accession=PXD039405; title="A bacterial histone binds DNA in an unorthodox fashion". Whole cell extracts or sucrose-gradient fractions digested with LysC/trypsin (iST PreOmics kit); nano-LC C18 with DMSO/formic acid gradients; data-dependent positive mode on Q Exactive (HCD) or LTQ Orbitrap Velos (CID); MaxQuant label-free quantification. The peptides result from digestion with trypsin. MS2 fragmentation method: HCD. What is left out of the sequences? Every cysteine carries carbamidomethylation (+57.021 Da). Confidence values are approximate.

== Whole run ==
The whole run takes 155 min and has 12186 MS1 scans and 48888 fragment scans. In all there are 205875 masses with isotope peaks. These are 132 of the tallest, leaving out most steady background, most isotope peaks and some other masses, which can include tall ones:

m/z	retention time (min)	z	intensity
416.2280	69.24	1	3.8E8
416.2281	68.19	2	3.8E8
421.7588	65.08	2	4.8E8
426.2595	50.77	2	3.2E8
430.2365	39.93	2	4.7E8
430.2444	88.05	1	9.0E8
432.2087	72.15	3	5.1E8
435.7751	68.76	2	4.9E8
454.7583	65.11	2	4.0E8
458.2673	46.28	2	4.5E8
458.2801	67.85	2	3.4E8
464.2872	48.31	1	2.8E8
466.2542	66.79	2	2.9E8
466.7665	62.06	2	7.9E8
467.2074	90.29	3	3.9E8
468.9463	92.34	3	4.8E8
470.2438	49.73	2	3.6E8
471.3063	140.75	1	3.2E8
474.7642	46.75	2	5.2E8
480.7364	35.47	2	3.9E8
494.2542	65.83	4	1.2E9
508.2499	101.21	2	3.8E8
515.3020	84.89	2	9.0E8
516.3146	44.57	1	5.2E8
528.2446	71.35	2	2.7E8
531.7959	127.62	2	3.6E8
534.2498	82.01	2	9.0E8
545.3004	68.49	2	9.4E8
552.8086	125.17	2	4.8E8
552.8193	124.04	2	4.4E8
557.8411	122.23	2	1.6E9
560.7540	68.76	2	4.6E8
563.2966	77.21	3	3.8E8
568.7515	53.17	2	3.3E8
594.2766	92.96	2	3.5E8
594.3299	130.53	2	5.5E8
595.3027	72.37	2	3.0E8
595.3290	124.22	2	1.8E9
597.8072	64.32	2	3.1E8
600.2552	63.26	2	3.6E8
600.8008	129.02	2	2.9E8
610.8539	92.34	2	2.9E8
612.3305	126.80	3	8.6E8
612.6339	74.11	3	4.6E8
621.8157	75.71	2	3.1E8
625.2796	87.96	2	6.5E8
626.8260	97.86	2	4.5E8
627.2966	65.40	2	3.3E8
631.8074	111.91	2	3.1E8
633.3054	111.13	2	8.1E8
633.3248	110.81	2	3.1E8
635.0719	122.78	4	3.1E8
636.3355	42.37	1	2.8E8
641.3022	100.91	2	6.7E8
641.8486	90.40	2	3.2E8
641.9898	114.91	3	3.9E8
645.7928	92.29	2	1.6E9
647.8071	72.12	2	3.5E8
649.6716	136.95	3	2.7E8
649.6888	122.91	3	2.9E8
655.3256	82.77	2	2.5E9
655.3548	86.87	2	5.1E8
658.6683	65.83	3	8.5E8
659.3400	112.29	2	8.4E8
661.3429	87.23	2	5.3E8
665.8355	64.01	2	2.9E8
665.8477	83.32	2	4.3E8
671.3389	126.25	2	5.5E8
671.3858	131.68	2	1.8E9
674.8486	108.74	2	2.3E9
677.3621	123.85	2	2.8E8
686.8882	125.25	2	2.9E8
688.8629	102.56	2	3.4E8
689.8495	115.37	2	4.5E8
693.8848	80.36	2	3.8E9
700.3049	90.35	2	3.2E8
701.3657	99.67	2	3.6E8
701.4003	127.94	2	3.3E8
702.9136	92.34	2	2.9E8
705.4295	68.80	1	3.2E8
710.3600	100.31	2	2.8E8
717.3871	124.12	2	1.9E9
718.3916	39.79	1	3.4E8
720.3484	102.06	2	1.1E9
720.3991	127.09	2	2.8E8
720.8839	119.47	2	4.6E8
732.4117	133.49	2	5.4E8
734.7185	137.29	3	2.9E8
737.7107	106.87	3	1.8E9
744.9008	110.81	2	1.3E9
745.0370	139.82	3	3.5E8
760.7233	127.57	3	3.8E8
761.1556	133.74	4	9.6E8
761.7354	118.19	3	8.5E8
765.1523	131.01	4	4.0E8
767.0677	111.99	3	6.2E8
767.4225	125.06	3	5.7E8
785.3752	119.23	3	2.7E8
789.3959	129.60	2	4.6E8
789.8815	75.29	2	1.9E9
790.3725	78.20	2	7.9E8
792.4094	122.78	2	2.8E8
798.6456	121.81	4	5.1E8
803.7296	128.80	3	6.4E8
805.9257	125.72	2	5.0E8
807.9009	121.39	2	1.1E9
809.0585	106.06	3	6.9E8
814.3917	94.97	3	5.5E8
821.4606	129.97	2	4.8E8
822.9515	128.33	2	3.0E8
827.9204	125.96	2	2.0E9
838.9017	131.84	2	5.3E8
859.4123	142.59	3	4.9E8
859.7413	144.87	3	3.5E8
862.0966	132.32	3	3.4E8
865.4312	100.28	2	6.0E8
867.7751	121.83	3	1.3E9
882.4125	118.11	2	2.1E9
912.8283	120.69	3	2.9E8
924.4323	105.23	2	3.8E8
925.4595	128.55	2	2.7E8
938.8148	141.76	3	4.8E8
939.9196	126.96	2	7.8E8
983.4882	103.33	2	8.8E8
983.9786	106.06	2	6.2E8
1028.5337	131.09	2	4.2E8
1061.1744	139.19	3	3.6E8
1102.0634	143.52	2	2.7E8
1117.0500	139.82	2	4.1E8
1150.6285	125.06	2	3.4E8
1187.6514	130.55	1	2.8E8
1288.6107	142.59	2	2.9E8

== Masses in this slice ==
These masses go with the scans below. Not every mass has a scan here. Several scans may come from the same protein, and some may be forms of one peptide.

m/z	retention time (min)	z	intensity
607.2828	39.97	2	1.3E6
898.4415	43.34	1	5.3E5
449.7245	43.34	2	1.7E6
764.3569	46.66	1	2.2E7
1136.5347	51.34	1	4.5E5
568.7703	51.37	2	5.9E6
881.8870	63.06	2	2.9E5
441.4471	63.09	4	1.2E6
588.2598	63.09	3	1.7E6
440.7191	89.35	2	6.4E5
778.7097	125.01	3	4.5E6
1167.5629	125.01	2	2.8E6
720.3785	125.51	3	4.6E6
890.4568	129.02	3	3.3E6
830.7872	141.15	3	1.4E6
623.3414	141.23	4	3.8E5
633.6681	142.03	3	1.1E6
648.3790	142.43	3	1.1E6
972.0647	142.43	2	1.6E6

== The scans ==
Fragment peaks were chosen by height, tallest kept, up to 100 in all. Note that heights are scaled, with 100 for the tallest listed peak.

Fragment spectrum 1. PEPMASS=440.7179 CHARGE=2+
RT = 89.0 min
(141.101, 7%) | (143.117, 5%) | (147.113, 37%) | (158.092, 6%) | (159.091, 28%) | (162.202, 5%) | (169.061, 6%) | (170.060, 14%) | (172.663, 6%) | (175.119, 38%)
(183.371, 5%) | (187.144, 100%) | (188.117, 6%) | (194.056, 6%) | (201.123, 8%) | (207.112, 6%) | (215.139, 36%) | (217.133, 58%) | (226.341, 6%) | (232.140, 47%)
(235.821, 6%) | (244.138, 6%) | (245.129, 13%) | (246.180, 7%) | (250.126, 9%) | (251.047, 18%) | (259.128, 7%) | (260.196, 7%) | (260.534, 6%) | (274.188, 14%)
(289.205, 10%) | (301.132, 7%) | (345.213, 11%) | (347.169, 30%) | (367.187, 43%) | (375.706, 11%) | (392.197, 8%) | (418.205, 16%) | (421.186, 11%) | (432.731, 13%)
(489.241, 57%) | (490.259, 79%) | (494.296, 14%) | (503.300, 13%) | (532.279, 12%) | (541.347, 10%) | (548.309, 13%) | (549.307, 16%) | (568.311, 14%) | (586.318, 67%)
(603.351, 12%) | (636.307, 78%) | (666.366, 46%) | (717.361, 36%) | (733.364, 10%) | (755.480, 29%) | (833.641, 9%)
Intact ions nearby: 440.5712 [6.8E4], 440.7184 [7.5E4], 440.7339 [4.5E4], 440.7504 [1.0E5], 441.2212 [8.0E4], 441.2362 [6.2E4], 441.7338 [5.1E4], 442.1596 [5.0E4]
Fragment annotation: nothing assigned
Potential peptides: unknown

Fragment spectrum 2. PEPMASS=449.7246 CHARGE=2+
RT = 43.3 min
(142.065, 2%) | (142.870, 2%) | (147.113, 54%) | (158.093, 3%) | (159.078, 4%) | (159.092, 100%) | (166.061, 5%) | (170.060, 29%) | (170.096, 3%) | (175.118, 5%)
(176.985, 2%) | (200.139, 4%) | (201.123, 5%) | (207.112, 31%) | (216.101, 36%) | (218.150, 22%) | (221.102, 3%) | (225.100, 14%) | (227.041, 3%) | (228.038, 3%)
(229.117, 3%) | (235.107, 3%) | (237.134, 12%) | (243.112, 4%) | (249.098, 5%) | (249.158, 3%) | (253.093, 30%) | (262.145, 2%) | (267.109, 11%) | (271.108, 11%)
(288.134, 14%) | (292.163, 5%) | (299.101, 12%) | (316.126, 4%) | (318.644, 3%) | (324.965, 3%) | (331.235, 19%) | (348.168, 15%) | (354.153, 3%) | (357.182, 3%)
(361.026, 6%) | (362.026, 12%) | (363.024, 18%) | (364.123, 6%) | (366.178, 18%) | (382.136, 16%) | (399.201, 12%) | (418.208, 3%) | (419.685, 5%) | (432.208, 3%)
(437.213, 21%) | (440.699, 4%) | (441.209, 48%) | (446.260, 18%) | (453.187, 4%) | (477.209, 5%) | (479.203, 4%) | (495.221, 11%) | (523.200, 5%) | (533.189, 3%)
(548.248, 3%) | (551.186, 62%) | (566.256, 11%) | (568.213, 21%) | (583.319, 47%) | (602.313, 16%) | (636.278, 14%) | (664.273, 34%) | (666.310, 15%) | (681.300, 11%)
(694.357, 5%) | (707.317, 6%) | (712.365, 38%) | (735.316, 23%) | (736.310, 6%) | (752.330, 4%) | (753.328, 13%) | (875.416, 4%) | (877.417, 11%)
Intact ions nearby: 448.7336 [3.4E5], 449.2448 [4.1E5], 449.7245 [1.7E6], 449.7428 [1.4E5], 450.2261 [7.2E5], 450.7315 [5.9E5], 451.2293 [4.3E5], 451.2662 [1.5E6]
Fragment annotation:
mz,ion
147.113,y1
218.150,y2
331.235,y3
446.260,y4
583.319,y5
292.163,y5++
712.365,y6
316.126,b2
453.187,b3
568.213,b4
681.300,b5
752.330,b6
200.139,y2-H2O
201.123,y2-NH3
694.357,y6-H2O
348.168,y6-NH3++
288.134,a2
441.209,prec-NH3++
225.100,internal HD-CO
229.117,internal DL
249.098,internal EH-H2O
253.093,internal HD
267.109,internal EH
364.123,internal EHD-H2O
366.178,internal HDL
382.136,internal EHD
437.213,internal HDLA
495.221,internal EHDL
159.092,immonium W
Potential peptides:
1. WEHDLAK	99%

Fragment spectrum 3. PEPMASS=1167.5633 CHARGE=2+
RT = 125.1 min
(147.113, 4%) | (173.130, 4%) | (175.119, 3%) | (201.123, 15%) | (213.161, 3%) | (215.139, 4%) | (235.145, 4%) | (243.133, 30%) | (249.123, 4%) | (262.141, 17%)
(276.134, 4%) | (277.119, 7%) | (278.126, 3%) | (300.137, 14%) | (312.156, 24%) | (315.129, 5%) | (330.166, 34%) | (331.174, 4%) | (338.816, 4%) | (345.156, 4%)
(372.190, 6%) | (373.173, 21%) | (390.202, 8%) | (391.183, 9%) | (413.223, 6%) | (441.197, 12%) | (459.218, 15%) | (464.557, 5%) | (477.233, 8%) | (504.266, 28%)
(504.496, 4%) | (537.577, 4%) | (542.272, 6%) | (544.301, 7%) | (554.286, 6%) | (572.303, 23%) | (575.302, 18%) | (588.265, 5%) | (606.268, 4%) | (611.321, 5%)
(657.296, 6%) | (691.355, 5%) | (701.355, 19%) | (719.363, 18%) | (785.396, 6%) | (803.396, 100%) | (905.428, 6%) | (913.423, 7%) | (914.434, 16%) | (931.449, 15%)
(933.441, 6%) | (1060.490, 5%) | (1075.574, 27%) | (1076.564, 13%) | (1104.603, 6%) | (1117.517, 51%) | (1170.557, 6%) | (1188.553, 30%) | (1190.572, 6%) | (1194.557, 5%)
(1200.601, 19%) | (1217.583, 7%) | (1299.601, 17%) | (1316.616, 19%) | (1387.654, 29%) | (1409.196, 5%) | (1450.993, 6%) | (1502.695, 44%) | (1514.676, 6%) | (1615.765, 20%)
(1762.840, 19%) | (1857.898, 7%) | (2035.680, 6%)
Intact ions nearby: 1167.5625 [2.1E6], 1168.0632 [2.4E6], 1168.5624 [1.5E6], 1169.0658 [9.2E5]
Fragment annotation:
mz,ion
147.113,y1
262.141,y2
391.183,y3
504.266,y4
575.302,y5
803.396,y7
931.449,y8
1060.490,y9
1117.517,y10
1188.553,y11
1316.616,y12
1387.654,y13
1502.695,y14
1615.765,y15
1762.840,y16
243.133,b2
330.166,b3
719.363,b6
373.173,y3-H2O
785.396,y7-H2O
914.434,y8-NH3
1170.557,y11-H2O
1299.601,y12-NH3
312.156,b3-H2O
554.286,b5-H2O
701.355,b6-H2O
1514.676,b14-NH3
215.139,a2
173.130,internal SL-CO
201.123,internal SL
249.123,internal EF-CO
277.119,internal EF
300.137,internal PMA
315.129,internal DAQ
372.190,internal LEF-H2O
390.202,internal LEF
413.223,internal PMAI
477.233,internal SLEF
Potential peptides:
1. IESLEFIDAQAGEQPMAIEDK	98%

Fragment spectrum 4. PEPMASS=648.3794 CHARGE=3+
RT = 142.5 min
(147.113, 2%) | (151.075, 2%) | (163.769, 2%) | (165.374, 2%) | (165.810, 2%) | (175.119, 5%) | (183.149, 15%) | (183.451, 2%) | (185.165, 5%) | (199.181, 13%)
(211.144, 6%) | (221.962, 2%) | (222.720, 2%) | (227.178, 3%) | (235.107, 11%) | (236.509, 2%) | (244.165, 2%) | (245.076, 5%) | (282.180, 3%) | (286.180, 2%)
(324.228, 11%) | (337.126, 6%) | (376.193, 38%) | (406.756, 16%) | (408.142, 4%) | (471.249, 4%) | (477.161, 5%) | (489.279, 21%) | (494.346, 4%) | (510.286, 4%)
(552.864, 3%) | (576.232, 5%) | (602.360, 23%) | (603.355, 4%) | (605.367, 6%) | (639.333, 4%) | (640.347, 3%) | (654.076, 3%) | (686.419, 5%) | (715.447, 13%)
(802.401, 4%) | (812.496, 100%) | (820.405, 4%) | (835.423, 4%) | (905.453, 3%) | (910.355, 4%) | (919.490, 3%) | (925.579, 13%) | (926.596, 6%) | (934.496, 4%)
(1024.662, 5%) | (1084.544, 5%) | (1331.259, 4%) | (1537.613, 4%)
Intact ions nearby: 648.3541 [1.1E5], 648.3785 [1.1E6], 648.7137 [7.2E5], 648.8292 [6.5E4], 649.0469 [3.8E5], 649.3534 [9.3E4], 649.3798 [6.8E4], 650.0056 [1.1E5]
Fragment annotation:
mz,ion
175.119,y1
376.193,y4
489.279,y5
602.360,y6
715.447,y7
812.496,y8
406.756,y8++
925.579,y9
1024.662,y10
227.178,b2
471.249,b4
820.405,b7
919.490,b8
802.401,b7-H2O
199.181,a2
183.149,internal LP-CO
211.144,internal LP
245.076,internal DE
324.228,internal LPL
408.142,internal DEY
Potential peptides:
1. LIDEYSVVVLPLLLGSGR	99%

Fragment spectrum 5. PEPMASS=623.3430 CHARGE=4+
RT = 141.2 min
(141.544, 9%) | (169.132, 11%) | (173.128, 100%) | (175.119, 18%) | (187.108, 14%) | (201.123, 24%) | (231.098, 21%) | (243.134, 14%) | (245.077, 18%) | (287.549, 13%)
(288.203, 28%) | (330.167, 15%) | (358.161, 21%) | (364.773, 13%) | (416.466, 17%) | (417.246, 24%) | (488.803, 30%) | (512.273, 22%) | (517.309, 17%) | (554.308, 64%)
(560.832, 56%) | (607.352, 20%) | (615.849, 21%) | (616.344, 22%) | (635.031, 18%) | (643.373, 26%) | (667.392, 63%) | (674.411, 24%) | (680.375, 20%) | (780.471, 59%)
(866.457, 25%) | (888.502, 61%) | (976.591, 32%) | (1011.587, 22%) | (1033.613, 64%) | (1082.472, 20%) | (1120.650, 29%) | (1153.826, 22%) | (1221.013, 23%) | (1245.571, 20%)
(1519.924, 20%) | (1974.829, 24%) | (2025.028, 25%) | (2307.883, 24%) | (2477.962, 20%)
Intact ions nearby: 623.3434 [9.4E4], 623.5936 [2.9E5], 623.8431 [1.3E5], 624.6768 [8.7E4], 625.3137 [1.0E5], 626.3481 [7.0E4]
Fragment annotation:
mz,ion
175.119,y1
288.203,y2
417.246,y3
554.308,y4
667.392,y5
780.471,y6
976.591,y8
488.803,y8++
1033.613,y9
517.309,y9++
1120.650,y10
560.832,y10++
201.123,b2
643.373,b6
615.849,y11-H2O++
616.344,y11-NH3++
680.375,y12-H2O++
512.273,b5-H2O
173.128,a2
231.098,internal TE
243.134,internal IE
245.077,internal ED
330.167,internal TEV
358.161,internal IED
Potential peptides:
1. SLTEVLIEDLEQSGPVLLHEIR	98%

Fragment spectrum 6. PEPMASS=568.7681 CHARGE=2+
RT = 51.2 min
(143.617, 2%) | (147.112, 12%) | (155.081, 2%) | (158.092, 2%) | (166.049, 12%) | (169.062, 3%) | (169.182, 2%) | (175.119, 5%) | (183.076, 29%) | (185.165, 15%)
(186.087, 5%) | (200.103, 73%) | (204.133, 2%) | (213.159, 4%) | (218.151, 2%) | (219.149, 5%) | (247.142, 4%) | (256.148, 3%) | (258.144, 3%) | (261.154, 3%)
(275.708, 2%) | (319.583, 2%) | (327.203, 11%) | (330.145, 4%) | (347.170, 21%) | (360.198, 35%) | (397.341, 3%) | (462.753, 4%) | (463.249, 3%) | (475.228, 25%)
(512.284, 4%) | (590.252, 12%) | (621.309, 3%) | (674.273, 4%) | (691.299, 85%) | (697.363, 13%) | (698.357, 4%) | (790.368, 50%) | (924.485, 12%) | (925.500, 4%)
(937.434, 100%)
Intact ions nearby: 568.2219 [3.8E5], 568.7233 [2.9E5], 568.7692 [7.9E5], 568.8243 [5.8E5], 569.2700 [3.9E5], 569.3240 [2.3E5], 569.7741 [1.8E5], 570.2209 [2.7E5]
Fragment annotation:
mz,ion
175.119,y1
360.198,y3
475.228,y4
590.252,y5
691.299,y6
790.368,y7
937.434,y8
200.103,b2
347.170,b3
158.092,y1-NH3
674.273,y6-NH3
183.076,b2-NH3
330.145,b3-NH3
186.087,internal QG
219.149,internal FV-CO
247.142,internal FV
Potential peptides:
1. AQFVTDDQGR	99%

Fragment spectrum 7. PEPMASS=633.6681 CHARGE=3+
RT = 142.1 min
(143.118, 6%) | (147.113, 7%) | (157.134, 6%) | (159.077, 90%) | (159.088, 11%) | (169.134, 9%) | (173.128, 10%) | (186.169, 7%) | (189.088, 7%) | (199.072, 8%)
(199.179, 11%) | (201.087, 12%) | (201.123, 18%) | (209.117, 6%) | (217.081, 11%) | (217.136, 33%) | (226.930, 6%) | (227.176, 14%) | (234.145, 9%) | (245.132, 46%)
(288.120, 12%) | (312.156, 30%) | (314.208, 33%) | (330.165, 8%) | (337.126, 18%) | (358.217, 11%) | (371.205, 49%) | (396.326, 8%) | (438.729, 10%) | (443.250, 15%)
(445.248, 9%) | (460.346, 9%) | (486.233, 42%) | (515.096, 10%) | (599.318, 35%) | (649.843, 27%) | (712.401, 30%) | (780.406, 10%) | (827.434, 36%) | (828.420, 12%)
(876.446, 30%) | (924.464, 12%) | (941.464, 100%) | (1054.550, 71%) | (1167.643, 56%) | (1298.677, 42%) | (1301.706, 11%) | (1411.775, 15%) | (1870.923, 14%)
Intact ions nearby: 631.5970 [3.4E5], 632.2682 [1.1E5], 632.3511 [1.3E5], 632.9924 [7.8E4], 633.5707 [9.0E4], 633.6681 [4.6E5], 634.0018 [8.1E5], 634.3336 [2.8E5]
Fragment annotation:
mz,ion
147.113,y1
234.145,y2
371.205,y3
486.233,y4
599.318,y5
712.401,y6
827.434,y7
941.464,y8
1054.550,y9
1167.643,y10
1298.677,y11
649.843,y11++
1411.775,y12
159.077,b2
288.120,b3
173.128,internal SL-CO
189.088,internal ES-CO
199.072,internal ES-H2O
199.179,internal LL-CO
201.087,internal AE
201.123,internal SL
217.081,internal ES
217.136,internal LM-CO
227.176,internal LL
245.132,internal LM
312.156,internal ESL-H2O
314.208,internal SLL
330.165,internal ESL
358.217,internal LLM
443.250,internal ESLL
445.248,internal SLLM
Potential peptides:
1. SAESLLMLINDLLDHSK	99%

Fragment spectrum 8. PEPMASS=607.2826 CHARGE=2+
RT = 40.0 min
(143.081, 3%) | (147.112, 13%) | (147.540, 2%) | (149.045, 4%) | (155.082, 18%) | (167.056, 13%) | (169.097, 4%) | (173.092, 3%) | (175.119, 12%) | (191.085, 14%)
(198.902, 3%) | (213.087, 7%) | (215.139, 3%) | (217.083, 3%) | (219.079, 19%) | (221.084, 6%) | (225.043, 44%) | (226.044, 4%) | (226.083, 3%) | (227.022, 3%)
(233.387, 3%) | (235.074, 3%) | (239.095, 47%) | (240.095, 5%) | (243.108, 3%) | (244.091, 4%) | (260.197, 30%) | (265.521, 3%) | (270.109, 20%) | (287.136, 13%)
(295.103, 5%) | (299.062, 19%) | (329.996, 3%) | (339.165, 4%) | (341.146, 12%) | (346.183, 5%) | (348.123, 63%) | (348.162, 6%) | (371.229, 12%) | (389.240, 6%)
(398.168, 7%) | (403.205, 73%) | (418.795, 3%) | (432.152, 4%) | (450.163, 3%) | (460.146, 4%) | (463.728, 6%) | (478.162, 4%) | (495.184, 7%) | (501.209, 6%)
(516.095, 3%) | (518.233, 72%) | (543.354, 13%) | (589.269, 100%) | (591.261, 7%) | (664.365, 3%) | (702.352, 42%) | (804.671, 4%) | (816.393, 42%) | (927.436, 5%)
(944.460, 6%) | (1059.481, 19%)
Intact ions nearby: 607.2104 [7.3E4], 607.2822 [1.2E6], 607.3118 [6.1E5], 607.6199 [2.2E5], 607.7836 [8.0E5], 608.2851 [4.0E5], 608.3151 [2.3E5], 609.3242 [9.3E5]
Fragment annotation:
mz,ion
175.119,y1
346.183,y3
403.205,y4
518.233,y5
589.269,y6
702.352,y7
816.393,y8
944.460,y9
1059.481,y10
155.082,b2
270.109,b3
398.168,b4
501.209,y5-NH3
927.436,y9-NH3
495.184,b5-NH3
213.087,internal PD
243.108,internal QN
244.091,internal DQ
341.146,internal PDQ
Potential peptides:
1. GPDQNLAN[+0.9840]GGNR	99%

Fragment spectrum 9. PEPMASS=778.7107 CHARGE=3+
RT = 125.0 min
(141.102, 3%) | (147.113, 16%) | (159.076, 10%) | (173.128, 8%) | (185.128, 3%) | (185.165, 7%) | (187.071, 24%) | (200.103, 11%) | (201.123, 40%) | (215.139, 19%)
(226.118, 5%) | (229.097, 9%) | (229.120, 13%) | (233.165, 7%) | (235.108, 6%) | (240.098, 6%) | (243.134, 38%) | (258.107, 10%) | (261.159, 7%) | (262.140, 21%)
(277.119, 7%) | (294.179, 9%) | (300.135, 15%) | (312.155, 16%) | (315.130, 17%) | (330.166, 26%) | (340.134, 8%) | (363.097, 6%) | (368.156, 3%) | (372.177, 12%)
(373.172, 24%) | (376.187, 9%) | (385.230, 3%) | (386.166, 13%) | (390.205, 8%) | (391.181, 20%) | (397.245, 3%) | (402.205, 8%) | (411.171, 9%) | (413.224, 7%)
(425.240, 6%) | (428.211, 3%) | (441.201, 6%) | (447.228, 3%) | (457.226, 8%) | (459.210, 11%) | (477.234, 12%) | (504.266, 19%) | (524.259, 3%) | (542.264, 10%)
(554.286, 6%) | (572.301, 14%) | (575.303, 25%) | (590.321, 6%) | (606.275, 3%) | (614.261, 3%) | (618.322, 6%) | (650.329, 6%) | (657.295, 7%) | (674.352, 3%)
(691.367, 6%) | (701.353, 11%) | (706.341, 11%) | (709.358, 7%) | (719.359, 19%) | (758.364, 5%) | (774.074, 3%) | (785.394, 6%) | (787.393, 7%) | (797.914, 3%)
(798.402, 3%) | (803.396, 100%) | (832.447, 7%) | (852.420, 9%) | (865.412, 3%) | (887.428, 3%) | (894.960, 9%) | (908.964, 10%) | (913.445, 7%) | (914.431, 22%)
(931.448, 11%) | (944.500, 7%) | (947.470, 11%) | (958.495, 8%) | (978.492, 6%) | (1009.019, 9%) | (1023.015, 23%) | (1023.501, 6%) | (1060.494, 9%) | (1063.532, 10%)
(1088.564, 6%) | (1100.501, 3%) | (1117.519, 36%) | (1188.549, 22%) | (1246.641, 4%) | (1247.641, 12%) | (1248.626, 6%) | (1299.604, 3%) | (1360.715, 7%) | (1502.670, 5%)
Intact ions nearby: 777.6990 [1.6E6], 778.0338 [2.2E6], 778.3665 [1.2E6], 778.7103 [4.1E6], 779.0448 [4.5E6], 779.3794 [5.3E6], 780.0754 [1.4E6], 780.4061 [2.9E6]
The same neutral mass as scan 3, in a different charge state and at about the same time. Shared peaks include that scan's y4, y5, y7, y8, y9, y10, y11 and y14.
Fragment annotation:
mz,ion
147.113,y1
262.140,y2
391.181,y3
504.266,y4
575.303,y5
706.341,y6
803.396,y7
402.205,y7++
931.448,y8
1060.494,y9
1117.519,y10
1188.549,y11
1502.670,y14
243.134,b2
330.166,b3
572.301,b5
719.359,b6
832.447,b7
947.470,b8
373.172,y3-H2O
785.394,y7-H2O
913.445,y8-H2O
914.431,y8-NH3
457.226,y8-H2O++
1100.501,y10-NH3
1299.604,y12-NH3
312.155,b3-H2O
425.240,b4-H2O
554.286,b5-H2O
701.353,b6-H2O
215.139,a2
691.367,a6
159.076,internal DA-CO
173.128,internal SL-CO
185.128,internal AI
187.071,internal DA
200.103,internal AQ
201.123,internal SL
226.118,internal QP
229.120,internal ID
233.165,internal FI-CO
240.098,internal EQ-H2O
258.107,internal EQ
261.159,internal FI
277.119,internal EF
300.135,internal PMA
315.130,internal DAQ
376.187,internal FID
386.166,internal DAQA
390.205,internal LEF
413.224,internal PMAI
428.211,internal IDAQ
459.210,internal ESLE
477.234,internal SLEF
542.264,internal PMAIE
657.295,internal PMAIED
Potential peptides:
1. IESLEFIDAQAGEQPMAIEDK	99%

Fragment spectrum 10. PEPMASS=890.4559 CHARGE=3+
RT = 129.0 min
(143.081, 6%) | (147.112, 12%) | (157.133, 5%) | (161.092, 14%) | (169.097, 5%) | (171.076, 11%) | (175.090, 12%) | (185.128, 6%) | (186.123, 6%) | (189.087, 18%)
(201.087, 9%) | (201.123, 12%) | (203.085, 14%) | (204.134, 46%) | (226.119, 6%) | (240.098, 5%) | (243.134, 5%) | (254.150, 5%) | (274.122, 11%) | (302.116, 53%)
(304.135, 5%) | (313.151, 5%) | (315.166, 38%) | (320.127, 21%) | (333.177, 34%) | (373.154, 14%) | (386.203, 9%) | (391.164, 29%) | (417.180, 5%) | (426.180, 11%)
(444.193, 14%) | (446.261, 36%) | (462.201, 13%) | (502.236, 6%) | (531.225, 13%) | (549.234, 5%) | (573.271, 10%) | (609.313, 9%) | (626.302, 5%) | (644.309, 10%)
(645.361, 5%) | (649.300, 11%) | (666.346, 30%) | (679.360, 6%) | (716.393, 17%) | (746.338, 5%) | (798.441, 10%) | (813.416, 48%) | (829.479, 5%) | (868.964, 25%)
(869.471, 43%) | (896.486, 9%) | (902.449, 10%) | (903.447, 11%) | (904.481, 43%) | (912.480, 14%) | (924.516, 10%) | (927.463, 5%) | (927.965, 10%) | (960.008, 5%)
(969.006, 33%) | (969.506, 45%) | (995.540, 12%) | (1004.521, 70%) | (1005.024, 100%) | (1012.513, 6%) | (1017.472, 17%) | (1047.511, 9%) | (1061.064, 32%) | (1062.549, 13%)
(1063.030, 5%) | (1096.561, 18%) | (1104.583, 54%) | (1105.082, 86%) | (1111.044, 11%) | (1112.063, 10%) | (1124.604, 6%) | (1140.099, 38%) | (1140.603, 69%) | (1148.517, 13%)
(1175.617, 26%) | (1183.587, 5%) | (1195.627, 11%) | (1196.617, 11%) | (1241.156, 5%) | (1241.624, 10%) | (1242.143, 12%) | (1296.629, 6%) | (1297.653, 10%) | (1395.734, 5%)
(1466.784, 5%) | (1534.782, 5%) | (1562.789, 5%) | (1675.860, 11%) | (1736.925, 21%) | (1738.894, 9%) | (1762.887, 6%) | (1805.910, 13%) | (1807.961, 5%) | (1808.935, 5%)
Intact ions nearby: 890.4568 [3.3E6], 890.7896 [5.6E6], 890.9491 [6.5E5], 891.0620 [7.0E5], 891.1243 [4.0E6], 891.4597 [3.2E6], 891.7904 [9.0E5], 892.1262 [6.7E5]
Fragment annotation:
mz,ion
147.112,y1
204.134,y2
333.177,y3
446.261,y4
666.346,y6
813.416,y7
912.480,y8
1736.925,y15
868.964,y15++
1807.961,y16
904.481,y16++
969.006,y17++
1004.521,y18++
1061.064,y19++
1104.583,y20++
1140.099,y21++
1175.617,y22++
189.087,b2
320.127,b3
391.164,b4
462.201,b5
549.234,b6
186.123,y2-H2O
315.166,y3-H2O
171.076,b2-H2O
302.116,b3-H2O
373.154,b4-H2O
444.193,b5-H2O
531.225,b6-H2O
644.309,b7-H2O
161.092,a2
143.081,internal AA
157.133,internal LA-CO
169.097,internal AP
175.090,internal MA-CO
185.128,internal LA
201.087,internal AE
201.123,internal SL
203.085,internal MA
243.134,internal EL
274.122,internal MAA
869.471,y15++ isotope
969.506,y17++ isotope
1005.024,y18++ isotope
1105.082,y20++ isotope
1140.603,y21++ isotope
Potential peptides:
1. STMAASLAEAPTLRDELVFGYLEGK	99%

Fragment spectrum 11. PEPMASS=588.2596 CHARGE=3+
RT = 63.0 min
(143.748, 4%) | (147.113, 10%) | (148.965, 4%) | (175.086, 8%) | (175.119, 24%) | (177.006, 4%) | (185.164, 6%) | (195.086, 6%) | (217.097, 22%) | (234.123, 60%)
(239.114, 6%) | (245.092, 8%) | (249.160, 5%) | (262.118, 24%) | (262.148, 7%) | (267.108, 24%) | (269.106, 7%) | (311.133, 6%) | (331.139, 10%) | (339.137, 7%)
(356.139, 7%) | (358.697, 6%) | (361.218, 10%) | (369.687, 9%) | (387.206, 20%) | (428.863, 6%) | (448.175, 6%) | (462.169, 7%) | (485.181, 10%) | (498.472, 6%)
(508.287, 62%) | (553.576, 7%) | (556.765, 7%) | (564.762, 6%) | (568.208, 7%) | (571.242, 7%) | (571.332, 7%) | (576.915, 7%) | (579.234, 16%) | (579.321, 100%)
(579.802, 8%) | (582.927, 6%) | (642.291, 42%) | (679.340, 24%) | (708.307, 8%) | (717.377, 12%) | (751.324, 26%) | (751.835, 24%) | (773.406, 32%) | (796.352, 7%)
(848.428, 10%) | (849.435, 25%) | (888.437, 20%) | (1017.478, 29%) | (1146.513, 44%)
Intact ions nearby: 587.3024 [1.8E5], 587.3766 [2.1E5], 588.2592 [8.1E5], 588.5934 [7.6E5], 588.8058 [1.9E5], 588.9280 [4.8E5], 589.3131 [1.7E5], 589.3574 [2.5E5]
Fragment annotation:
mz,ion
175.119,y1
262.148,y2
361.218,y3
508.287,y4
579.321,y5
358.697,y6++
773.406,y7
387.206,y7++
888.437,y8
1017.478,y9
1146.513,y10
642.291,y11++
262.118,b2
564.762,y10-H2O++
245.092,b2-NH3
331.139,b3-H2O
234.123,a2
195.086,internal GH
239.114,internal HE-CO
267.108,internal HE
269.106,internal MH
356.139,internal SMH
485.181,internal SMHE
Potential peptides:
1. NFSMHEEDGHAFVSR	99%

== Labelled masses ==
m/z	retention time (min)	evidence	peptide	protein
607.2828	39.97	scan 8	GPDQNLAN[+0.9840]GGNR	Uncharacterized protein (Q6MNK8)
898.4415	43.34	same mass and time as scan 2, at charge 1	WEHDLAK	Uncharacterized protein (Q6MNK8)
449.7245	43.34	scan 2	WEHDLAK	Uncharacterized protein (Q6MNK8)
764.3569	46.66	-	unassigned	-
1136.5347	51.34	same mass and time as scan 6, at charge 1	AQFVTDDQGR	Uncharacterized protein (Q6MNK8)
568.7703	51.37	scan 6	AQFVTDDQGR	Uncharacterized protein (Q6MNK8)
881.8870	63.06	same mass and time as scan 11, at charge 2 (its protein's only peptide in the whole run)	NFSMHEEDGHAFVSR	fer (rests on one peptide)
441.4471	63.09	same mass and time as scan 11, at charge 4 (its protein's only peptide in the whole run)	NFSMHEEDGHAFVSR	fer (rests on one peptide)
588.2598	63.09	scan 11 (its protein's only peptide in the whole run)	NFSMHEEDGHAFVSR	fer (rests on one peptide)
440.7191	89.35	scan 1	unassigned	-
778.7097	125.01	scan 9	IESLEFIDAQAGEQPMAIEDK	Uncharacterized protein (Q6MNK8)
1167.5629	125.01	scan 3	IESLEFIDAQAGEQPMAIEDK	Uncharacterized protein (Q6MNK8)
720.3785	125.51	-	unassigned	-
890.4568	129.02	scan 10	STMAASLAEAPTLRDELVFGYLEGK	Uncharacterized protein (Q6MNK8)
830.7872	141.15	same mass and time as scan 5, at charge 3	SLTEVLIEDLEQSGPVLLHEIR	Sensory/regulatory protein RpfC (Q6MHL3)
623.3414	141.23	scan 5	SLTEVLIEDLEQSGPVLLHEIR	Sensory/regulatory protein RpfC (Q6MHL3)
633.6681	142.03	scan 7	SAESLLMLINDLLDHSK	Sensory/regulatory protein RpfC (Q6MHL3)
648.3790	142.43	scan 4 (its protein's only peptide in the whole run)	LIDEYSVVVLPLLLGSGR	Putative secreted protein (Q6MQX9) (rests on one peptide)
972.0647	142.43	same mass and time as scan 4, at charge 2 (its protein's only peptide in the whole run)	LIDEYSVVVLPLLLGSGR	Putative secreted protein (Q6MQX9) (rests on one peptide)

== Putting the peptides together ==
- Scans 2, 3, 6, 8, 9 and 10: 5 peptides of Uncharacterized protein (Bd1240, Q6MNK8). These scans cover residues 51-62, 78-84, 91-115, 125-145 and 188-197 of its 205 residues.
- Scans 5 and 7: 2 peptides of Sensory/regulatory protein RpfC (Bd3528, Q6MHL3). These scans cover residues 399-415 and 743-764 of its 838 residues.